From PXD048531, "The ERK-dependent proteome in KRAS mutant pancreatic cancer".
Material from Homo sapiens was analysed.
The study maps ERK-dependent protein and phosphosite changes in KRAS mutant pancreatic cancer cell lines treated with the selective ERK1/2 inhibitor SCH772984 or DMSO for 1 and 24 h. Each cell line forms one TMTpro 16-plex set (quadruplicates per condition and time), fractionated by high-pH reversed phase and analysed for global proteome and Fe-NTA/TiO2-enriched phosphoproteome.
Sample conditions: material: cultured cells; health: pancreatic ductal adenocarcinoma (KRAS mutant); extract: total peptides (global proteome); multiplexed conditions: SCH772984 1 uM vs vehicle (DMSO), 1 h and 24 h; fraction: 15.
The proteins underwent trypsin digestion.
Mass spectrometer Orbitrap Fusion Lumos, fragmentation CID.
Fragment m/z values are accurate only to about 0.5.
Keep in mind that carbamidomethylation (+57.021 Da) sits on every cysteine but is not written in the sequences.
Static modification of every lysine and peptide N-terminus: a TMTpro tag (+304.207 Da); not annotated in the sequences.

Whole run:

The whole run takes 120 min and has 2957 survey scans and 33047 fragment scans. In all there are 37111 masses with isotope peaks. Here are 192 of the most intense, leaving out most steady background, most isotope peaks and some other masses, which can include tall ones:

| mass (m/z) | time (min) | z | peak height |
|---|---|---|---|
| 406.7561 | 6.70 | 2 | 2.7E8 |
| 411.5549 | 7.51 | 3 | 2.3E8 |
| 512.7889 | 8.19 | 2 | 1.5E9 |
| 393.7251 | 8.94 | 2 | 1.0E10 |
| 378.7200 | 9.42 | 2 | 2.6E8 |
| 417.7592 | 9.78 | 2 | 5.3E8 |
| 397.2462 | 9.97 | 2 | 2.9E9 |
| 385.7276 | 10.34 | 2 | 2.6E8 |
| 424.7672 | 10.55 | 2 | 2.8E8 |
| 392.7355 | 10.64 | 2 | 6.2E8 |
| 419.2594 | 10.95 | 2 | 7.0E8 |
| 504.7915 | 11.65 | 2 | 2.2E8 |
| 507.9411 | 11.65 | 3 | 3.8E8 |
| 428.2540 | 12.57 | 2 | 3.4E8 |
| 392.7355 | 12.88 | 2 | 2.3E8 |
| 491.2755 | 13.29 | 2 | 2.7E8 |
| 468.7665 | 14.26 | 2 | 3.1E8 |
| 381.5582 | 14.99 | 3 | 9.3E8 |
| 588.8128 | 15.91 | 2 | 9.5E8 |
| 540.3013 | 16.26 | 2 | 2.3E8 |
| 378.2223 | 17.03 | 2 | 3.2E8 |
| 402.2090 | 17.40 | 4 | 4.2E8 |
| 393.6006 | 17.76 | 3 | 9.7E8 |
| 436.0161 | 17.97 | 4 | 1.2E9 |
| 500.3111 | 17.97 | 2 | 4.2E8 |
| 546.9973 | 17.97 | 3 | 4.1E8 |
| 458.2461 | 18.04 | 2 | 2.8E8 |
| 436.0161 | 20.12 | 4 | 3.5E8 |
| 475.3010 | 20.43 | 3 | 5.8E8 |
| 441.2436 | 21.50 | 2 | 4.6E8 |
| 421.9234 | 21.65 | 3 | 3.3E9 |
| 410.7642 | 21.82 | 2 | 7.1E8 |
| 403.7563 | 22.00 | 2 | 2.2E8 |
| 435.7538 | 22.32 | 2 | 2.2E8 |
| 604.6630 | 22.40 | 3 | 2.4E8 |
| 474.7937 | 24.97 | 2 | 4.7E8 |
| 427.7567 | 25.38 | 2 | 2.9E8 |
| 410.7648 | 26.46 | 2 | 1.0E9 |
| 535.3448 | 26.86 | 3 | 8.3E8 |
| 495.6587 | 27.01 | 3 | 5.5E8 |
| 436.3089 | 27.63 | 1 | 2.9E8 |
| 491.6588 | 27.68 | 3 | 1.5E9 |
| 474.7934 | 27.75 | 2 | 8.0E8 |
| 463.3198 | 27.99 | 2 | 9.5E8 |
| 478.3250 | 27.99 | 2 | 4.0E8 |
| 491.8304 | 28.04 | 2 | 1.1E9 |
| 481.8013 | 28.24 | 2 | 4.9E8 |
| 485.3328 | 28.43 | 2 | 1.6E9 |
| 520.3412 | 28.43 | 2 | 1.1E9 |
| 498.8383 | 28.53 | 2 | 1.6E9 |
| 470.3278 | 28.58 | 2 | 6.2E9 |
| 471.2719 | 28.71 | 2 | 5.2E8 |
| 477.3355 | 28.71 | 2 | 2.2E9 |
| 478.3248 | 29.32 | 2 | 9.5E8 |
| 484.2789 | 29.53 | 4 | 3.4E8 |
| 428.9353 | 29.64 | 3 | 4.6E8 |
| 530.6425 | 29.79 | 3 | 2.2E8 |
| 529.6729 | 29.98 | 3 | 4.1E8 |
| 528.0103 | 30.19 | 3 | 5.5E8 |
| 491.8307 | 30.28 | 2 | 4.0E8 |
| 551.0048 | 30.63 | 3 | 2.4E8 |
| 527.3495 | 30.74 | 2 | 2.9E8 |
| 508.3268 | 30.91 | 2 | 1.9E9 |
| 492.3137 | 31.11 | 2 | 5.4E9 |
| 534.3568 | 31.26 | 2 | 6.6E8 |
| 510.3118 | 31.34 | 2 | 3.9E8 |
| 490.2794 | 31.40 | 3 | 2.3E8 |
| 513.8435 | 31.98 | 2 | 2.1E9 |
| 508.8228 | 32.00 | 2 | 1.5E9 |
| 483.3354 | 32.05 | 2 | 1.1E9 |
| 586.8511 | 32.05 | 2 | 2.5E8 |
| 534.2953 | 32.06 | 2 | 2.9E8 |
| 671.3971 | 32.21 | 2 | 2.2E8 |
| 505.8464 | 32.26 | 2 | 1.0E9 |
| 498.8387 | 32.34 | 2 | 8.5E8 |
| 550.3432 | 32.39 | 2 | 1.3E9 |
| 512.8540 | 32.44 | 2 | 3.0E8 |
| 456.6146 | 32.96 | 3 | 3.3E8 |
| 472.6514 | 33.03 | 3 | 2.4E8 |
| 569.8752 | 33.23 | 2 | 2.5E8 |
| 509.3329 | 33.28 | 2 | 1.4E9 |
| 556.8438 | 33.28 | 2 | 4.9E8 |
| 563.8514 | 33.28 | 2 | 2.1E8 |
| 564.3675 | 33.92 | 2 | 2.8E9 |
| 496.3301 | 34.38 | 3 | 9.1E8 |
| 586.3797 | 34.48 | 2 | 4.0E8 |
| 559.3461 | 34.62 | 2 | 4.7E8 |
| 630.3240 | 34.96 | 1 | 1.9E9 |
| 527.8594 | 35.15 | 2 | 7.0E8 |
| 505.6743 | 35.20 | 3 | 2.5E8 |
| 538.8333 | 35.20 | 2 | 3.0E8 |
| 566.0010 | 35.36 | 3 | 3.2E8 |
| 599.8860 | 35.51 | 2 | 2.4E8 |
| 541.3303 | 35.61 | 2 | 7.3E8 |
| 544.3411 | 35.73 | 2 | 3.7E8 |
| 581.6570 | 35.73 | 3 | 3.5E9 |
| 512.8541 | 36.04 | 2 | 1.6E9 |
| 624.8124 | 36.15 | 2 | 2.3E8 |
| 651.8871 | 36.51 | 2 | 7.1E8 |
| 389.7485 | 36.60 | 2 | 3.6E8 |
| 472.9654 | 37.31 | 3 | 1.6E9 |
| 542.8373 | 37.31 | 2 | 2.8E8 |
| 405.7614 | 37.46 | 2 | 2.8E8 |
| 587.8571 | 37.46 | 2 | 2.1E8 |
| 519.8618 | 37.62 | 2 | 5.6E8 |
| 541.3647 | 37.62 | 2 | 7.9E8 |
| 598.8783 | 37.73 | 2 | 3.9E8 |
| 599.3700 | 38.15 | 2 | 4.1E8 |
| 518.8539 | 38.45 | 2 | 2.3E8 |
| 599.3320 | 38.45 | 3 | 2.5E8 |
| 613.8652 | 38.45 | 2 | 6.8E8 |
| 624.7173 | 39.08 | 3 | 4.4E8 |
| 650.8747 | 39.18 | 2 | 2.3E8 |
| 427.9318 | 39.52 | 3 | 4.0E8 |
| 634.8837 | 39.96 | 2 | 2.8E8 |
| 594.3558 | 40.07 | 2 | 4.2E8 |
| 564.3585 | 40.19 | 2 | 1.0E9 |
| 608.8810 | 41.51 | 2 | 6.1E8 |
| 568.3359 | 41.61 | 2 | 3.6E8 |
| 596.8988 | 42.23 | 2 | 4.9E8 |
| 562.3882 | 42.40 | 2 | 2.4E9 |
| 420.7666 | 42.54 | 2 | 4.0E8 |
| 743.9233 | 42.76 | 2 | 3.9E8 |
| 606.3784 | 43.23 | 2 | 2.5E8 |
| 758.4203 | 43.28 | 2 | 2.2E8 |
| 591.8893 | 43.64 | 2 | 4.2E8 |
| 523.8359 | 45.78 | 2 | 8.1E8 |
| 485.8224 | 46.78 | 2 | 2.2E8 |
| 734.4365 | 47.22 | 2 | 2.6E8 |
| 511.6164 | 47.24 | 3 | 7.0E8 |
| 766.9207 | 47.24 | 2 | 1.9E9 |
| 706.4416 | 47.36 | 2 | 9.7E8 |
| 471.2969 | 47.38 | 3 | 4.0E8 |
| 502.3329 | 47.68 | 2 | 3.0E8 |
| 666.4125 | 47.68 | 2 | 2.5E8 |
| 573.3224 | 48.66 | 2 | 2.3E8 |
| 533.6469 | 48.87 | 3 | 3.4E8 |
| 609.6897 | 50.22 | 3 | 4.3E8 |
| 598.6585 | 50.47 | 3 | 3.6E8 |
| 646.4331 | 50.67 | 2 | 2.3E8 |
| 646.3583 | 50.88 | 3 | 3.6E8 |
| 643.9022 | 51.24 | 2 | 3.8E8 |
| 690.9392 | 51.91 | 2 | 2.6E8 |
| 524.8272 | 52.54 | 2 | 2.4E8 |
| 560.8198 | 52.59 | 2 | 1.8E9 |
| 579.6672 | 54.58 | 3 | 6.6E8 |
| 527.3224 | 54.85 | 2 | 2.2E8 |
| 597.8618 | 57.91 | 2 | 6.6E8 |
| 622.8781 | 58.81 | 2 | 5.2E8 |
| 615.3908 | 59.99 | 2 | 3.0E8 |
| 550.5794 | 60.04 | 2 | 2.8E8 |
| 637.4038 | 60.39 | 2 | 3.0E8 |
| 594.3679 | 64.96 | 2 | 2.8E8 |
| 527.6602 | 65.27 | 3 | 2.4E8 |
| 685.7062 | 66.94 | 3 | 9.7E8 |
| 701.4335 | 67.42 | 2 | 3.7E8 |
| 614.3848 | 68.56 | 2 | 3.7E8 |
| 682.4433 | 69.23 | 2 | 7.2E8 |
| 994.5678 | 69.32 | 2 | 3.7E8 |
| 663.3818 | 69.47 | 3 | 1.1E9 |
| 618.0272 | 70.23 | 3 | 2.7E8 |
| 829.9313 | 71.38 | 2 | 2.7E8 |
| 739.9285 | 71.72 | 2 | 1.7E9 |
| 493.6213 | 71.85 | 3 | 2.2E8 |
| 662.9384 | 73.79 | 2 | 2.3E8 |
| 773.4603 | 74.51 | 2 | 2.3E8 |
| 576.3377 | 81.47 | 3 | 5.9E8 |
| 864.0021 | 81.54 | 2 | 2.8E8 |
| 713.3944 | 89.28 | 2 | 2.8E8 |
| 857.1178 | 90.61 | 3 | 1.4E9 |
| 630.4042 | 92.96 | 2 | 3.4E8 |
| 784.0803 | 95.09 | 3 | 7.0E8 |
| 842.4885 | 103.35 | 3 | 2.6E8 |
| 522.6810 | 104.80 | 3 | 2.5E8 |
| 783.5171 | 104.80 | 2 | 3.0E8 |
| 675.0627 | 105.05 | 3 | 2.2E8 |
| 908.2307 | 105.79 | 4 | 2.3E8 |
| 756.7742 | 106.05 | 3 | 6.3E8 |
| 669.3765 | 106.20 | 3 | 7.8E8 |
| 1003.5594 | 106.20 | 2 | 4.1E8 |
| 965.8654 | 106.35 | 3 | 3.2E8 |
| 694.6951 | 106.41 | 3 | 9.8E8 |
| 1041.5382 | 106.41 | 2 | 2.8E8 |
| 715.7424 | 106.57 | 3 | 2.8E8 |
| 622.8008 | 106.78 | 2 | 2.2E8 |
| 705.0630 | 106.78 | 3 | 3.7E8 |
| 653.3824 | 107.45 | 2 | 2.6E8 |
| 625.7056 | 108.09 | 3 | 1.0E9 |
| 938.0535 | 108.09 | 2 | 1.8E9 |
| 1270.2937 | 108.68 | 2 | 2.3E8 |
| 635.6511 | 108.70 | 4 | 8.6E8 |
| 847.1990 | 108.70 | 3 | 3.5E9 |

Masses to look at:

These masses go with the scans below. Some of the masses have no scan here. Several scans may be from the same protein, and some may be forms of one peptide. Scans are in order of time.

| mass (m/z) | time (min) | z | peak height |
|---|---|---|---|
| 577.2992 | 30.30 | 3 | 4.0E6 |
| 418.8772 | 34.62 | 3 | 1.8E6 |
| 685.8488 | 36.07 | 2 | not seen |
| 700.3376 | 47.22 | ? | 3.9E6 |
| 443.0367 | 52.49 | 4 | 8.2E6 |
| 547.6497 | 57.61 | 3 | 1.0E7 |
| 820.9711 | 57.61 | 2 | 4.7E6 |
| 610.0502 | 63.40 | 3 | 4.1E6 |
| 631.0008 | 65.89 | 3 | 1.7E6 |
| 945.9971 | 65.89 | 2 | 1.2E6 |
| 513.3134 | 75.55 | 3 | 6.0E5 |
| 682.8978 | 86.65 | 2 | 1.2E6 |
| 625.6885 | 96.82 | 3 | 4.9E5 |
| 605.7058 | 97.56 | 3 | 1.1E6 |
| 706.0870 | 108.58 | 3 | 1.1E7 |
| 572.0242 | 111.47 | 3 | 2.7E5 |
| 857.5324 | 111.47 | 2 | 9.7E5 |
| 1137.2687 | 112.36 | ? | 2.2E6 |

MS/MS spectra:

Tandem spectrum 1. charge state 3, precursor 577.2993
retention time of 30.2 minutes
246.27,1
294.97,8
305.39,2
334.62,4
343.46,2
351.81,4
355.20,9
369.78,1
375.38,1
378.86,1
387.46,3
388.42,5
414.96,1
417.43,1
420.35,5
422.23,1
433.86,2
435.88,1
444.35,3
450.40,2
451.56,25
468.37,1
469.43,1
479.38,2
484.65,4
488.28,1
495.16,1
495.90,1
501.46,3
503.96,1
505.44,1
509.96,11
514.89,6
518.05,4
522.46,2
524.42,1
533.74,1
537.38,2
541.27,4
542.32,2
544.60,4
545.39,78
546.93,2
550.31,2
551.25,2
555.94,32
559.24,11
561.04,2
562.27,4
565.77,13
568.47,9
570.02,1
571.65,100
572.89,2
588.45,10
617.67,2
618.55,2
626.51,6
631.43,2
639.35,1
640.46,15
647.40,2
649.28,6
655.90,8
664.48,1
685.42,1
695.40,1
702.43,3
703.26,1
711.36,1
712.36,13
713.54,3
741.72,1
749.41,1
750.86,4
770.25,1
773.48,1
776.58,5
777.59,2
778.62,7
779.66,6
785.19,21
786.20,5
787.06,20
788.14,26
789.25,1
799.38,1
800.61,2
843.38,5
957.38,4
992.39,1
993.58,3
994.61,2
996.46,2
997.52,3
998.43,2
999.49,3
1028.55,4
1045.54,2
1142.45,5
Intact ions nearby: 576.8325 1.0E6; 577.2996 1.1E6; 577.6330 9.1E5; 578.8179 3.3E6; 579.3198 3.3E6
Sequence: DYEMNANHK, near certain, 99%
Assignments: 387.46 is y4²⁺; 420.35 is b1; 444.35 is y5²⁺; 451.56 is y1; 479.38 is b5²⁺; 509.96 is y6²⁺; 514.89 is b6²⁺; 565.77 is y7-H2O²⁺ or y7-NH3²⁺; 588.45 is y2; 640.46 is b8²⁺; 655.90 is y8²⁺; 702.43 is y3; 703.26 is y3 13C; 712.36 is b3; 713.54 is b3 13C; 843.38 is b4; 957.38 is b5; 1028.55 is b6; 1142.45 is b7

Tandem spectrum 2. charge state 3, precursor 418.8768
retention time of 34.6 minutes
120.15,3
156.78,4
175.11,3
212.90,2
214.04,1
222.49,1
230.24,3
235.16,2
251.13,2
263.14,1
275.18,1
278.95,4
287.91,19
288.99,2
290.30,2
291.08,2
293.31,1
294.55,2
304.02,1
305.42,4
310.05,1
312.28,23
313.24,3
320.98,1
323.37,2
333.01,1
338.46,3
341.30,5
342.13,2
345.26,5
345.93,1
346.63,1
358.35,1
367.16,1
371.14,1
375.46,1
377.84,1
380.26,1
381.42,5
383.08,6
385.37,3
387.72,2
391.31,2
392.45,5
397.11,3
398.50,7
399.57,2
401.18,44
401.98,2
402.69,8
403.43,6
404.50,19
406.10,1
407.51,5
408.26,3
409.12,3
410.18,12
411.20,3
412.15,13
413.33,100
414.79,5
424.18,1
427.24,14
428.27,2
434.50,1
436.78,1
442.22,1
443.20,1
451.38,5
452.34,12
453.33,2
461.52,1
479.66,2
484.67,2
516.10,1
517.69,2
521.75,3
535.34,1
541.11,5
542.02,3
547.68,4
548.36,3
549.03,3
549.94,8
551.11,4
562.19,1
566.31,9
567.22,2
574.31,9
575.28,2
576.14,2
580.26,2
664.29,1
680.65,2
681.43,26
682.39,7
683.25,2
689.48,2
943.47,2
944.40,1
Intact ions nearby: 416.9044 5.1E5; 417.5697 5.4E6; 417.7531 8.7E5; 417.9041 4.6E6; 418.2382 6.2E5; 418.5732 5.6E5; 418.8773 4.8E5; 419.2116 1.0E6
Sequence: FNDFDHR, near certain, 99%
Assignments: 120.15 is F immonium; 175.11 is y1; 287.91 is y4²⁺; 312.28 is y2; 345.26 is y5²⁺; 410.18 is y3-NH3; 411.20 is y3-NH3 13C; 413.33 is p-H2O³⁺; 414.79 is b4²⁺; 427.24 is y3; 428.27 is y3 13C; 452.34 is b1; 453.33 is b1 13C; 548.36 is b2-H2O; 566.31 is b2; 567.22 is b2 13C; 574.31 is y4; 575.28 is y4 13C; 681.43 is b3; 682.39 is b3 13C; 943.47 is b5; 944.40 is b5 13C

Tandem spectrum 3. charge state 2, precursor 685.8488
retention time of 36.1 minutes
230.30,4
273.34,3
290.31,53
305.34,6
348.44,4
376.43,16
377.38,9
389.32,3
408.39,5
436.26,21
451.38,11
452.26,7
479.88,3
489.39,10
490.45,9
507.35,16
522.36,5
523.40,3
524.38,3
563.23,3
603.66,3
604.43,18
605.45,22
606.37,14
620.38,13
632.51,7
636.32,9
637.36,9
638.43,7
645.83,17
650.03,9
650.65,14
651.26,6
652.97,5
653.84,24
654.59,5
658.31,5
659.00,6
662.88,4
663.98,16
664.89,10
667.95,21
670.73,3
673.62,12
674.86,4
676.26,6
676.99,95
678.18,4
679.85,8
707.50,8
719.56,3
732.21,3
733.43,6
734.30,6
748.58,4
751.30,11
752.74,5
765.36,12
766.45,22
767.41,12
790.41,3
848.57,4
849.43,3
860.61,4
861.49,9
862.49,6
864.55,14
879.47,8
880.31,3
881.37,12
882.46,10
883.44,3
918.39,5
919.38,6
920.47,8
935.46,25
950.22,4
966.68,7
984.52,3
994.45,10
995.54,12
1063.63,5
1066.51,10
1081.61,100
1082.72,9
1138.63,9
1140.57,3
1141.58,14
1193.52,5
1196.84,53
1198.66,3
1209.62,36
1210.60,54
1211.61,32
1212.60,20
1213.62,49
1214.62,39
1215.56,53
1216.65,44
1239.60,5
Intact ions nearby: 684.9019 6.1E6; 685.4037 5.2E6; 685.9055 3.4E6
Sequence: MALSTASDDR, near certain, 99%
Assignments: 290.31 is y2; 376.43 is y7²⁺; 408.39 is a1; 436.26 is b1; 489.39 is b2-H2O; 507.35 is b2; 563.23 is y5; 620.38 is b3; 676.99 is p-H2O²⁺; 707.50 is b4; 733.43 is y7-H2O; 751.30 is y7; 790.41 is b5-H2O; 861.49 is b6-H2O; 862.49 is b6-H2O 13C; 864.55 is y8; 879.47 is b6; 880.31 is b6 13C; 918.39 is y9-NH3; 935.46 is y9; 966.68 is b7; 1063.63 is b8-H2O; 1081.61 is b8; 1082.72 is b8 13C

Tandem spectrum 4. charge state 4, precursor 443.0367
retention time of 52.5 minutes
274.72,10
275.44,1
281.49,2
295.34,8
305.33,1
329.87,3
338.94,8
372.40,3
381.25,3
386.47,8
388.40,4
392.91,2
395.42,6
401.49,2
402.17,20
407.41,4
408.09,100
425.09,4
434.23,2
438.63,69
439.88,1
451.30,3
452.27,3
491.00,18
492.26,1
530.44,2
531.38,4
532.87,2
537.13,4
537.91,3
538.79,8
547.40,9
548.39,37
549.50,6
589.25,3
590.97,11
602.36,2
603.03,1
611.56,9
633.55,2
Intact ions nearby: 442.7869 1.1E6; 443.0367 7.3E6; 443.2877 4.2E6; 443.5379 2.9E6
Sequence: FHSLKPK, near certain, 99%
Assignments: 274.72 is y2²⁺; 295.34 is b2²⁺; 395.42 is b4²⁺; 408.09 is b5³⁺; 438.63 is p-H2O⁴⁺; 451.30 is y1; 452.27 is b1; 491.00 is y3²⁺; 531.38 is y2-NH3; 547.40 is y4²⁺; 548.39 is y2; 549.50 is y2 13C; 589.25 is b2; 590.97 is y5²⁺; 611.56 is b5²⁺

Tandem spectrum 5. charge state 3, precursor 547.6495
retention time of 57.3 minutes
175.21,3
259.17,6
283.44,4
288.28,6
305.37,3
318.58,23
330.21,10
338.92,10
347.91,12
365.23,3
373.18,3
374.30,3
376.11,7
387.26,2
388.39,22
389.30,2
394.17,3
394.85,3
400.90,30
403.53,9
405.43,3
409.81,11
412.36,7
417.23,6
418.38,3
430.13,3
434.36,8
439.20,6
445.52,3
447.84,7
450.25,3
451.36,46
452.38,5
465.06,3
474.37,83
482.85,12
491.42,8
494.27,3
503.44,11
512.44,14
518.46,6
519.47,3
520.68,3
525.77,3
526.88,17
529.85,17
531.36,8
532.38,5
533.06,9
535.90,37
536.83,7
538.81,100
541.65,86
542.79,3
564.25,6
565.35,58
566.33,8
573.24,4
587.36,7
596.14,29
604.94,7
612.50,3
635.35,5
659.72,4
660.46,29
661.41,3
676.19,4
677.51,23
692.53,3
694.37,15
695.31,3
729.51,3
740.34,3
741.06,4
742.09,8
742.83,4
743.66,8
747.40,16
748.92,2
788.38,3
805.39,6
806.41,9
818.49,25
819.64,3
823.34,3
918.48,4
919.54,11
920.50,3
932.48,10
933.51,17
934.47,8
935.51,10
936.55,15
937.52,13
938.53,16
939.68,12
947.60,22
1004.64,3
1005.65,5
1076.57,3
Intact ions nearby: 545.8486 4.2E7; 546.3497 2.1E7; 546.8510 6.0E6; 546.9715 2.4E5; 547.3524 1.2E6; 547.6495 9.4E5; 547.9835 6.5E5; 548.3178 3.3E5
Sequence: ELLSAEENK, near certain, 99%
Assignments: 347.91 is y3²⁺; 400.90 is b5-H2O²⁺; 409.81 is b5²⁺; 412.36 is y4²⁺; 447.84 is y5²⁺; 451.36 is y1; 452.38 is y1 13C; 474.37 is b6²⁺; 491.42 is y6²⁺; 529.85 is b7-H2O²⁺; 538.81 is b7²⁺; 541.65 is p-H2O³⁺; 565.35 is y2; 566.33 is y2 13C; 660.46 is b3; 661.41 is b3 13C; 694.37 is y3; 695.31 is y3 13C; 747.40 is b4; 806.41 is y4-NH3; 818.49 is b5; 819.64 is b5 13C; 947.60 is b6; 1076.57 is b7

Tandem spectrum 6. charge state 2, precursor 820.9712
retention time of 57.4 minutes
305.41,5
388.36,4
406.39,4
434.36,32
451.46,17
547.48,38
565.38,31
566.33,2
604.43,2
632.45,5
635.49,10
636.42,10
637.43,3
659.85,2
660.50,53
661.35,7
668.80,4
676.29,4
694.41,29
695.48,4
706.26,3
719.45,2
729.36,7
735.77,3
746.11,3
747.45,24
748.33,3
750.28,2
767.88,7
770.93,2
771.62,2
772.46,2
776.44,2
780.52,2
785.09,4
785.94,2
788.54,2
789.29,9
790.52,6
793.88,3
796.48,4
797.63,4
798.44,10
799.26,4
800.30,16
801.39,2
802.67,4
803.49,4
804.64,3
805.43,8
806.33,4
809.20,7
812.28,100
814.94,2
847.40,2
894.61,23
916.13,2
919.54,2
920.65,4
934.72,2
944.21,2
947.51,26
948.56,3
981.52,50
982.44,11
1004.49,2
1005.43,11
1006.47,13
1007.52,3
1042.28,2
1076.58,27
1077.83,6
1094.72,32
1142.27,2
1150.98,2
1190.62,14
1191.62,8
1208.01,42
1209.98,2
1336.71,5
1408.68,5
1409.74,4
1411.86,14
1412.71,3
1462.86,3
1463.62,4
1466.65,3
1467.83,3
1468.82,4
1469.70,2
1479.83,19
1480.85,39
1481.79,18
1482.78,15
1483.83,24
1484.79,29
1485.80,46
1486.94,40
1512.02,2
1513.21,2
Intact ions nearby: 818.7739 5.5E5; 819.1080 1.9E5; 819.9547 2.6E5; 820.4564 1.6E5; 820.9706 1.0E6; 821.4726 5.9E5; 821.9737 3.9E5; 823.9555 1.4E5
The same neutral mass as scan 5, in a different charge state and at about the same time. Shared peaks include scan 5's b3, b4, b6, b7, y1, y2 and y3.
Sequence: ELLSAEENK, near certain, 99%
Assignments: 406.39 is a1; 434.36 is b1; 451.46 is y1; 547.48 is b2; 565.38 is y2; 566.33 is y2 13C; 604.43 is y8²⁺; 632.45 is a3; 660.50 is b3; 661.35 is b3 13C; 694.41 is y3; 695.48 is y3 13C; 729.36 is b4-H2O; 747.45 is b4; 748.33 is b4 13C; 805.43 is y4-H2O; 806.33 is y4-H2O 13C; 812.28 is p-H2O²⁺; 894.61 is y5; 919.54 is a6; 947.51 is b6; 948.56 is b6 13C; 981.52 is y6; 982.44 is y6 13C; 1076.58 is b7; 1094.72 is y7; 1190.62 is b8; 1191.62 is b8 13C; 1208.01 is y8

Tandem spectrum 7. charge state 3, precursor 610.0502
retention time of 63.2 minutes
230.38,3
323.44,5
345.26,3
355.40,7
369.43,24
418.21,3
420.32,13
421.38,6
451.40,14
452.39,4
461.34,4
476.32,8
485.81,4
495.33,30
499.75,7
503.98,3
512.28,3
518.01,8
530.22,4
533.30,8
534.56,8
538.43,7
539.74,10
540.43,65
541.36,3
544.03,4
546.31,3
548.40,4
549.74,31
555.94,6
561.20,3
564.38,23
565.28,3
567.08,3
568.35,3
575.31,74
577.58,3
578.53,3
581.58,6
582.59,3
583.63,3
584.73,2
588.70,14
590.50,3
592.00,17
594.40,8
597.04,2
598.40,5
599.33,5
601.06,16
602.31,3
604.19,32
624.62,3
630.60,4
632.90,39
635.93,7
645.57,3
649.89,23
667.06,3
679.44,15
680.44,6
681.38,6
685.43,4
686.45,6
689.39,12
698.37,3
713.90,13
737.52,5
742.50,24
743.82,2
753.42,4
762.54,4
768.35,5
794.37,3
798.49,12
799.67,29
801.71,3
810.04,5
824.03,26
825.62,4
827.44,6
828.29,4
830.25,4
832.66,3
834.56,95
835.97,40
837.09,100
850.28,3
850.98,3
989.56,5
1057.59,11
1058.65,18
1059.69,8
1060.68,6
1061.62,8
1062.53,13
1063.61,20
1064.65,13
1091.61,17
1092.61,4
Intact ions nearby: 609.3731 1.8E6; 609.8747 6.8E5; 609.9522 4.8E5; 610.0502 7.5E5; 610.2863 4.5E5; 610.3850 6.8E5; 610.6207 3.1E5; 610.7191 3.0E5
Sequence: KPSLDDLK, near certain, 99%
Assignments: 369.43 is b1²⁺; 451.40 is y1; 452.39 is y1 13C; 564.38 is y2; 565.28 is y2 13C; 575.31 is b5²⁺; 604.19 is p-H2O³⁺; 632.90 is b6²⁺; 679.44 is y3; 689.39 is b7²⁺; 737.52 is b1; 794.37 is y4; 834.56 is b2; 1091.61 is y7; 1092.61 is y7 13C

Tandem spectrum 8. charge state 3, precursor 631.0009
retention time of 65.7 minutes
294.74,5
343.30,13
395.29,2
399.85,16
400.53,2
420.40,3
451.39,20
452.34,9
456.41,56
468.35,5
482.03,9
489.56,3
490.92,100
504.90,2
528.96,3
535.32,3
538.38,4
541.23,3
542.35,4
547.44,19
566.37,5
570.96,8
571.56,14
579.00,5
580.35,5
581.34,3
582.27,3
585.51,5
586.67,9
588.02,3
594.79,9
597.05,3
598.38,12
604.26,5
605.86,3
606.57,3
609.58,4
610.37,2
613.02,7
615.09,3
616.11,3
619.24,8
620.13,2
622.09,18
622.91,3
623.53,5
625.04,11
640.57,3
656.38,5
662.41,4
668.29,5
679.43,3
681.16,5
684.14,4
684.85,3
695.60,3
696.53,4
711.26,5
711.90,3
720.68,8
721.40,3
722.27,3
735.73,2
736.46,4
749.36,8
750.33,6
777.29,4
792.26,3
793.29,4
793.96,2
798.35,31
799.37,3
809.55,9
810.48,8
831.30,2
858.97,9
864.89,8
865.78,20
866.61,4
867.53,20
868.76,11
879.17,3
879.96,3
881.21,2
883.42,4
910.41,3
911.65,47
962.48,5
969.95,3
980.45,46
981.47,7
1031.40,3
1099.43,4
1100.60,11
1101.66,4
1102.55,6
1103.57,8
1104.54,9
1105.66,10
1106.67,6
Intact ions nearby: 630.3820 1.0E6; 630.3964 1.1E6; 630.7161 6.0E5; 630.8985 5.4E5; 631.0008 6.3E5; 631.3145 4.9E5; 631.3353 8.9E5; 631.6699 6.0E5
Sequence: DAPPLLPSDTGQGYR, near certain, 99%
Assignments: 343.30 is b4²⁺; 395.29 is y3; 399.85 is b5²⁺; 456.41 is b6²⁺; 490.92 is y9²⁺; 547.44 is y10²⁺; 580.35 is y5; 594.79 is y11-H2O²⁺; 625.04 is p-H2O³⁺; 798.35 is b5; 799.37 is b5 13C; 858.97 is b14²⁺; 911.65 is b6; 980.45 is y9; 981.47 is y9 13C

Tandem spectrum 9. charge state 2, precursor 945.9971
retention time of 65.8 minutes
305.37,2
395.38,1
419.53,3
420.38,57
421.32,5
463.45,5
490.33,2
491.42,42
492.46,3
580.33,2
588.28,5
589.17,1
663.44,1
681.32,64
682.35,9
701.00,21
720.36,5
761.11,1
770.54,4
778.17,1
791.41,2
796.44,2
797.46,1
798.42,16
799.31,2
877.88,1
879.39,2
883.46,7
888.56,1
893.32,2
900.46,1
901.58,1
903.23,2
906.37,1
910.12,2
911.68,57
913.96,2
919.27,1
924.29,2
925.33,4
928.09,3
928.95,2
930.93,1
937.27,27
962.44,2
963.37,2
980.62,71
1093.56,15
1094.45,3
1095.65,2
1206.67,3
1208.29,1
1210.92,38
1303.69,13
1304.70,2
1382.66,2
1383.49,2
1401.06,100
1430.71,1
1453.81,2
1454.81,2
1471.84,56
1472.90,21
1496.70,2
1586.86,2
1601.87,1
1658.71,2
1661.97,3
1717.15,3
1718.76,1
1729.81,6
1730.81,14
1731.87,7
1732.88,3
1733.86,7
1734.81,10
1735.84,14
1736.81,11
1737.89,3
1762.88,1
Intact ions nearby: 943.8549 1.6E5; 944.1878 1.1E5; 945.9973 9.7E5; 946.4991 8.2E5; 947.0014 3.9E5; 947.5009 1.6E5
Same neutral mass as scan 8, in a different charge state and at about the same time. The peaks in common include that scan's b5, b6, y5 and y9.
Sequence: DAPPLLPSDTGQGYR, near certain, 99%
Assignments: 420.38 is b1; 421.32 is b1 13C; 463.45 is a2; 491.42 is b2; 492.46 is b2 13C; 580.33 is y5; 588.28 is b3; 589.17 is b3 13C; 681.32 is y6; 682.35 is y6 13C; 701.00 is y13²⁺; 770.54 is a5; 796.44 is y7; 797.46 is y7 13C; 798.42 is b5; 799.31 is b5 13C; 883.46 is y8; 911.68 is b6; 937.27 is p-H2O²⁺; 963.37 is y9-NH3; 980.62 is y9; 1093.56 is y10; 1094.45 is y10 13C; 1206.67 is y11; 1210.92 is b9; 1303.69 is y12; 1304.70 is y12 13C; 1382.66 is y13-H2O; 1383.49 is y13-H2O 13C; 1401.06 is y13; 1471.84 is y14; 1472.90 is y14 13C; 1717.15 is b14

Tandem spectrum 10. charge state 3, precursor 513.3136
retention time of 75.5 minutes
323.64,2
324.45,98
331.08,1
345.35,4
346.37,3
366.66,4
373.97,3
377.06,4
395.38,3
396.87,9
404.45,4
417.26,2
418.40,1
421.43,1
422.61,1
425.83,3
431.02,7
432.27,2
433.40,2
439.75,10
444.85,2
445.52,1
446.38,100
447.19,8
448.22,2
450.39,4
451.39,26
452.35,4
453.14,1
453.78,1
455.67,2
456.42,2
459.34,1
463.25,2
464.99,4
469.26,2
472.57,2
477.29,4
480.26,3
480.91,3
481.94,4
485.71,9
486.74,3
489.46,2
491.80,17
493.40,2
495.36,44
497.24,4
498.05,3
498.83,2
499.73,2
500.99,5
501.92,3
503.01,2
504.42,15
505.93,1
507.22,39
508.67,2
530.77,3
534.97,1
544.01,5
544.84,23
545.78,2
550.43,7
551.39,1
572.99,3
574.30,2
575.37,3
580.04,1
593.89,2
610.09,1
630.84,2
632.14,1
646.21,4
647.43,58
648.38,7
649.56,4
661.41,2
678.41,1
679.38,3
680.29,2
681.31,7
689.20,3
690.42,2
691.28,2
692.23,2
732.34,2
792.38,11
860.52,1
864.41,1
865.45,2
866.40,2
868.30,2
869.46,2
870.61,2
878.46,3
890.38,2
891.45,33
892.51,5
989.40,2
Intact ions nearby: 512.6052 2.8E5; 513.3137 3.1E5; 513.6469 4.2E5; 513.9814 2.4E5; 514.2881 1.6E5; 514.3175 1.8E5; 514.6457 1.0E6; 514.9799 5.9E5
Sequence: IENMVPVK, near certain, 98%
Assignments: 324.45 is y3²⁺; 396.87 is b4²⁺; 439.75 is y5²⁺; 446.38 is b5²⁺; 451.39 is y1; 452.35 is y1 13C; 485.71 is b6-H2O²⁺; 507.22 is p-H2O³⁺; 550.43 is y2; 551.39 is y2 13C; 647.43 is y3; 648.38 is y3 13C; 792.38 is b4; 891.45 is b5; 892.51 is b5 13C

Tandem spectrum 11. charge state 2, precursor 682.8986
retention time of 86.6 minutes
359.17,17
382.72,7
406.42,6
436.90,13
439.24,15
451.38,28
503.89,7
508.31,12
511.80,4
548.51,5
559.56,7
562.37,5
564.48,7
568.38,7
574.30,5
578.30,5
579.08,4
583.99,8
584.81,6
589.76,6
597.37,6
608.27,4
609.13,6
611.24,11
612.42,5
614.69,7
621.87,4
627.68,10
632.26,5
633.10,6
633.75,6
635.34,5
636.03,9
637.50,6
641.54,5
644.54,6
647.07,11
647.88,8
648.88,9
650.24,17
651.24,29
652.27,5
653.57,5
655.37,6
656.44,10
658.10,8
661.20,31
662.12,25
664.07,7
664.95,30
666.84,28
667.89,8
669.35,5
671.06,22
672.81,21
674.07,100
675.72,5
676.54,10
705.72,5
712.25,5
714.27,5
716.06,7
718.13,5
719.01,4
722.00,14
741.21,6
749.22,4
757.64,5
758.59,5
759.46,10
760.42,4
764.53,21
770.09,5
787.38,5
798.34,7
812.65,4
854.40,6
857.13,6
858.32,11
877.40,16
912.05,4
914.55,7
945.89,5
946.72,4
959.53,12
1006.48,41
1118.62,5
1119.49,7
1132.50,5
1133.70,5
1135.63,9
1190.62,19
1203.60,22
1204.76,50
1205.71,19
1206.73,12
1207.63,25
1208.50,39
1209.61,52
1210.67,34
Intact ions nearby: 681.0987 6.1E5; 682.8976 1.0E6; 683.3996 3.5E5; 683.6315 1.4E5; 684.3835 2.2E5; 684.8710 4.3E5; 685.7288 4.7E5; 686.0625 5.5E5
Sequence: TNMLLELAR, near certain, 98%
Assignments: 359.17 is y3; 651.24 is b3; 652.27 is b3 13C; 674.07 is p-H2O²⁺; 877.40 is b5; 959.53 is y8; 1006.48 is b6; 1119.49 is b7; 1190.62 is b8

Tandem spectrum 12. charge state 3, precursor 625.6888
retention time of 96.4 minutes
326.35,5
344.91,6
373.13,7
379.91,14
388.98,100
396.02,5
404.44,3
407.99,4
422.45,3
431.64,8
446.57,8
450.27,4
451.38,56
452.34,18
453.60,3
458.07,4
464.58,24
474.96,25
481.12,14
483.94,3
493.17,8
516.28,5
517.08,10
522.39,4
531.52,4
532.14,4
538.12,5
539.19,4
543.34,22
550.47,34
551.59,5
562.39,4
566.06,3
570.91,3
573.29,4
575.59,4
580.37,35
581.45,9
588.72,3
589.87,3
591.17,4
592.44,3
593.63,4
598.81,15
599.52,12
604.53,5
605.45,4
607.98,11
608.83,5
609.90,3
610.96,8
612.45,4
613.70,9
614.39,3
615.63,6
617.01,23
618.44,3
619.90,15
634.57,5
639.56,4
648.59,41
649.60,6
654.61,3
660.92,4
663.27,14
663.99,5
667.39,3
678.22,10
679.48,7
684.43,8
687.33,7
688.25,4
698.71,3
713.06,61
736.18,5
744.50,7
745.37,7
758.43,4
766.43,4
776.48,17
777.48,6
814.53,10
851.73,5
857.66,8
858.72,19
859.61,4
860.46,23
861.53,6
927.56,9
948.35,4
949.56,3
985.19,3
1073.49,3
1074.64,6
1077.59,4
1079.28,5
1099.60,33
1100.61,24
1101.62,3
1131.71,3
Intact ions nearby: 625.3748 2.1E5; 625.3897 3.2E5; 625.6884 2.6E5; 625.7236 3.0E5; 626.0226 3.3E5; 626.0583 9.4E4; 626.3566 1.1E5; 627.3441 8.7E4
Sequence: FSQFLGDPVEK, near certain, 99%
Assignments: 388.98 is y4²⁺; 446.57 is y5²⁺; 451.38 is y1; 464.58 is b5²⁺; 474.96 is y6²⁺; 550.47 is b7²⁺; 562.39 is y2-H2O; 580.37 is y2; 581.45 is y2 13C; 598.81 is b8²⁺; 619.90 is p-H2O³⁺; 648.59 is b9²⁺; 667.39 is b3; 679.48 is y3; 713.06 is b10²⁺; 776.48 is y4; 777.48 is y4 13C; 814.53 is b4; 927.56 is b5; 1099.60 is b7; 1100.61 is b7 13C

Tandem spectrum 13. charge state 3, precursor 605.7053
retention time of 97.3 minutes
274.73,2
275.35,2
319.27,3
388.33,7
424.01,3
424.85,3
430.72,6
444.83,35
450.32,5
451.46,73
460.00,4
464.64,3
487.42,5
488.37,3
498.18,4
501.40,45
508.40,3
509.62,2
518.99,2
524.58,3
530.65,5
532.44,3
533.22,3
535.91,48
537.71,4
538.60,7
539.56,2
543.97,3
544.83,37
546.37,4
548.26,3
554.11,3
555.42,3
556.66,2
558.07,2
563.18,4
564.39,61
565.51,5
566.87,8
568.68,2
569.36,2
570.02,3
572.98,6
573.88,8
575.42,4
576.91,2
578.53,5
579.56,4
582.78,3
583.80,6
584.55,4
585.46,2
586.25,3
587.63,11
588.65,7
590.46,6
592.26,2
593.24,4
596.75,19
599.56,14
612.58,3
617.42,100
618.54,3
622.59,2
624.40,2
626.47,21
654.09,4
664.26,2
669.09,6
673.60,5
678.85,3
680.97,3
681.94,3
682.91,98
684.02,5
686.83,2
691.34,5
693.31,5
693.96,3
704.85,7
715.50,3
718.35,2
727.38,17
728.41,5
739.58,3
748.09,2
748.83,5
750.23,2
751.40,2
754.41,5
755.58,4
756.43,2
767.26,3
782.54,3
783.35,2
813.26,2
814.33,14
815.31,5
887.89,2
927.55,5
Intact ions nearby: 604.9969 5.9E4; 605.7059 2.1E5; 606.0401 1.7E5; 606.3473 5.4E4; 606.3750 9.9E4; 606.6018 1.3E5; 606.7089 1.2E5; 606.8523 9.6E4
Sequence: VHAYIISYLK, very likely, 85%; or other, long shot, 15%
Assignments: 444.83 is b5²⁺; 451.46 is y1; 501.40 is b6²⁺; 535.91 is b7-H2O²⁺; 544.83 is b7²⁺; 564.39 is y2; 565.51 is y2 13C; 617.42 is b8-H2O²⁺; 626.47 is b8²⁺; 682.91 is b9²⁺; 727.38 is y3; 728.41 is y3 13C; 814.33 is y4; 815.31 is y4 13C; 927.55 is y5

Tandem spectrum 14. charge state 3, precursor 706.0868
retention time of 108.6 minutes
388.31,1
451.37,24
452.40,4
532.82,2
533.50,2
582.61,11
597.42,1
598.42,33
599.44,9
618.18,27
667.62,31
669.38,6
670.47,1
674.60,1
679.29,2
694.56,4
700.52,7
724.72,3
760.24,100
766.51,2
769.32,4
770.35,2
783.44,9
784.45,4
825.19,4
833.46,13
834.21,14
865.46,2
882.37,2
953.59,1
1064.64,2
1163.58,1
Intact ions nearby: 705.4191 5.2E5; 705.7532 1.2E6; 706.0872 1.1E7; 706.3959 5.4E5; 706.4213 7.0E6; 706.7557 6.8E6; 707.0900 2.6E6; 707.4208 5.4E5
Sequence: M[+15.9949]FGIPVVVAVNAFK, near certain, 99%
Assignments: 451.37 is y1; 532.82 is b7²⁺; 582.61 is b8²⁺; 598.42 is y2; 618.18 is b9²⁺; 667.62 is b10²⁺; 669.38 is y3; 670.47 is y3 13C; 724.72 is b11²⁺; 760.24 is b12²⁺; 766.51 is y4-NH3; 769.32 is b4; 770.35 is b4 13C; 783.44 is y4; 784.45 is y4 13C; 833.46 is b13²⁺ or y13²⁺; 1064.64 is b7

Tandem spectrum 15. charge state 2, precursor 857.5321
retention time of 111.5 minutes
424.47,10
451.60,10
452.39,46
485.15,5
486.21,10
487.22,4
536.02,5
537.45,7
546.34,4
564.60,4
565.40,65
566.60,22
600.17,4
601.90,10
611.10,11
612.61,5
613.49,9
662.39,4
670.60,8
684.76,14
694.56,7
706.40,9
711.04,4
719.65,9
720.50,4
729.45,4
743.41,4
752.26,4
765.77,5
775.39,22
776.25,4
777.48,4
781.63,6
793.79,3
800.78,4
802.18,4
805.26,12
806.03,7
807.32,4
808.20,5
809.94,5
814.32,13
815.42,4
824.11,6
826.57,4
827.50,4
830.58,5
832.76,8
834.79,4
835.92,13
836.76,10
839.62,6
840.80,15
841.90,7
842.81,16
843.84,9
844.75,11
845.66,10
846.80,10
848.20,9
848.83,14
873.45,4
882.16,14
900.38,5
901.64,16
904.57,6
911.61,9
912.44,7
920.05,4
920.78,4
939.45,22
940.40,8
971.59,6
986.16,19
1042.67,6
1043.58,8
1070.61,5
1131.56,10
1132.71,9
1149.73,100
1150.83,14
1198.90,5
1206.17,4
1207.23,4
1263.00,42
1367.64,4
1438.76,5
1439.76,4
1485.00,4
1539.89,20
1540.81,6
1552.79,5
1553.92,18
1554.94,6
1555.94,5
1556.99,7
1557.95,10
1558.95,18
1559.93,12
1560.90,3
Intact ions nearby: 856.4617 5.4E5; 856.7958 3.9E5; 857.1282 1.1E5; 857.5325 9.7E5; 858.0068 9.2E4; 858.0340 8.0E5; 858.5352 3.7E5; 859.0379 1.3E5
Sequence: FLPLPVVQLLDR, near certain, 99%
Assignments: 424.47 is a1; 452.39 is b1; 537.45 is a2; 565.40 is b2; 662.39 is b3; 743.41 is y6; 775.39 is b4; 776.25 is b4 13C; 848.83 is p-H2O²⁺; 939.45 is y8; 940.40 is y8 13C; 971.59 is b6; 1070.61 is b7; 1149.73 is y10; 1150.83 is y10 13C; 1198.90 is b8; 1263.00 is y11; 1539.89 is b11; 1540.81 is b11 13C

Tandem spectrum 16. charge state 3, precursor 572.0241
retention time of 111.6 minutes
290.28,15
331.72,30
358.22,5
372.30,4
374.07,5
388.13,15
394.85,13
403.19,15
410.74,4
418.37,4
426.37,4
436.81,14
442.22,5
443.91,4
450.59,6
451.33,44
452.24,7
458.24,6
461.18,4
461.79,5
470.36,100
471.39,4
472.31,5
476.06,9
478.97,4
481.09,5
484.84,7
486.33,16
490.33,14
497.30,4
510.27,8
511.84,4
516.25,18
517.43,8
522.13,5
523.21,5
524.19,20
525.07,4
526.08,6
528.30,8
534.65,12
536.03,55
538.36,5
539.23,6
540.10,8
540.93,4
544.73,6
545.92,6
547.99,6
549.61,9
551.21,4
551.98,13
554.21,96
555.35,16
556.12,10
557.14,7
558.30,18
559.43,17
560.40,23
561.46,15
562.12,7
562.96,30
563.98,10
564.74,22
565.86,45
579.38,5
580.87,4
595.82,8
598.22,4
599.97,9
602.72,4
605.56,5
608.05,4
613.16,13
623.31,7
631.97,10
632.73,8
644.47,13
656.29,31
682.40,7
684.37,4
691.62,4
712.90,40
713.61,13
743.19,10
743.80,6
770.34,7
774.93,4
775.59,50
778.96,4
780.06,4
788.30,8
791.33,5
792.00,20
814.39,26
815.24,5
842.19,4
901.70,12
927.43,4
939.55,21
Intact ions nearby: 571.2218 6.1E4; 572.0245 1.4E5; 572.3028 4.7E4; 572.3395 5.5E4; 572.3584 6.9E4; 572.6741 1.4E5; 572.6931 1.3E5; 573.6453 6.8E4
Sequence: FLPLPVVQLLDR, near certain, 99%
Assignments: 290.28 is y2; 403.19 is y3; 470.36 is y8²⁺; 486.33 is b6²⁺; 516.25 is y4; 517.43 is y4 13C; 536.03 is b7²⁺; 599.97 is b8²⁺; 631.97 is y11²⁺; 644.47 is y5 or b3-H2O; 656.29 is b9²⁺; 712.90 is b10²⁺; 775.59 is b4; 939.55 is y8

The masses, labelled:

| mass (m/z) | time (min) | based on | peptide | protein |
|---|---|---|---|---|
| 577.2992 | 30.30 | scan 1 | DYEMNANHK | SLTM |
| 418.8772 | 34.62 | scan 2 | FNDFDHR | SLTM |
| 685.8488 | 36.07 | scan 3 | MALSTASDDR | GPC1 |
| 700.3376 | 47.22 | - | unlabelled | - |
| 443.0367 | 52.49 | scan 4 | FHSLKPK | EHD2 (or a close relative) |
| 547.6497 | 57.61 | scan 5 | ELLSAEENK | SLTM |
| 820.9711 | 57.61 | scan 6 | ELLSAEENK | SLTM |
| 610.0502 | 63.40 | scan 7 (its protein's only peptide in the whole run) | KPSLDDLK | HERC4 (rests on one peptide) |
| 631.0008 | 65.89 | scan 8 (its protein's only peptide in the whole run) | DAPPLLPSDTGQGYR | DMAP1 (rests on one peptide) |
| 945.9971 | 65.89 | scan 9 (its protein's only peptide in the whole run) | DAPPLLPSDTGQGYR | DMAP1 (rests on one peptide) |
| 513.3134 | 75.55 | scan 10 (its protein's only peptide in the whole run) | IENMVPVK | COX11 (rests on one peptide) |
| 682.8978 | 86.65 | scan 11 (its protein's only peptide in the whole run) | TNMLLELAR | RNF181 (rests on one peptide) |
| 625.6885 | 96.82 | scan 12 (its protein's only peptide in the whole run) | FSQFLGDPVEK | EFCAB14 (rests on one peptide) |
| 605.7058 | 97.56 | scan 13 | VHAYIISYLK | EHD2 (or a close relative) |
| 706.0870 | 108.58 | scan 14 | M[+15.9949]FGIPVVVAVNAFK | MTHFD1 |
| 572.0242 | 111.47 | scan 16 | FLPLPVVQLLDR | RETSAT |
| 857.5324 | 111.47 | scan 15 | FLPLPVVQLLDR | RETSAT |
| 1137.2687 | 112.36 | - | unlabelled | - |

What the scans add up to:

- Scans 1, 2, 5 and 6: 3 peptides of SAFB-like transcription modulator (SLTM, Q9NWH9). These scans cover residues 141-149, 296-304 and 768-774 of its 1034 residues.
- Scans 4 and 13: 2 peptides of EH domain-containing protein 2 (EHD2, Q9NZN4). These scans cover residues 306-315 and 371-377 of its 543 residues. Each could also come from a close relative.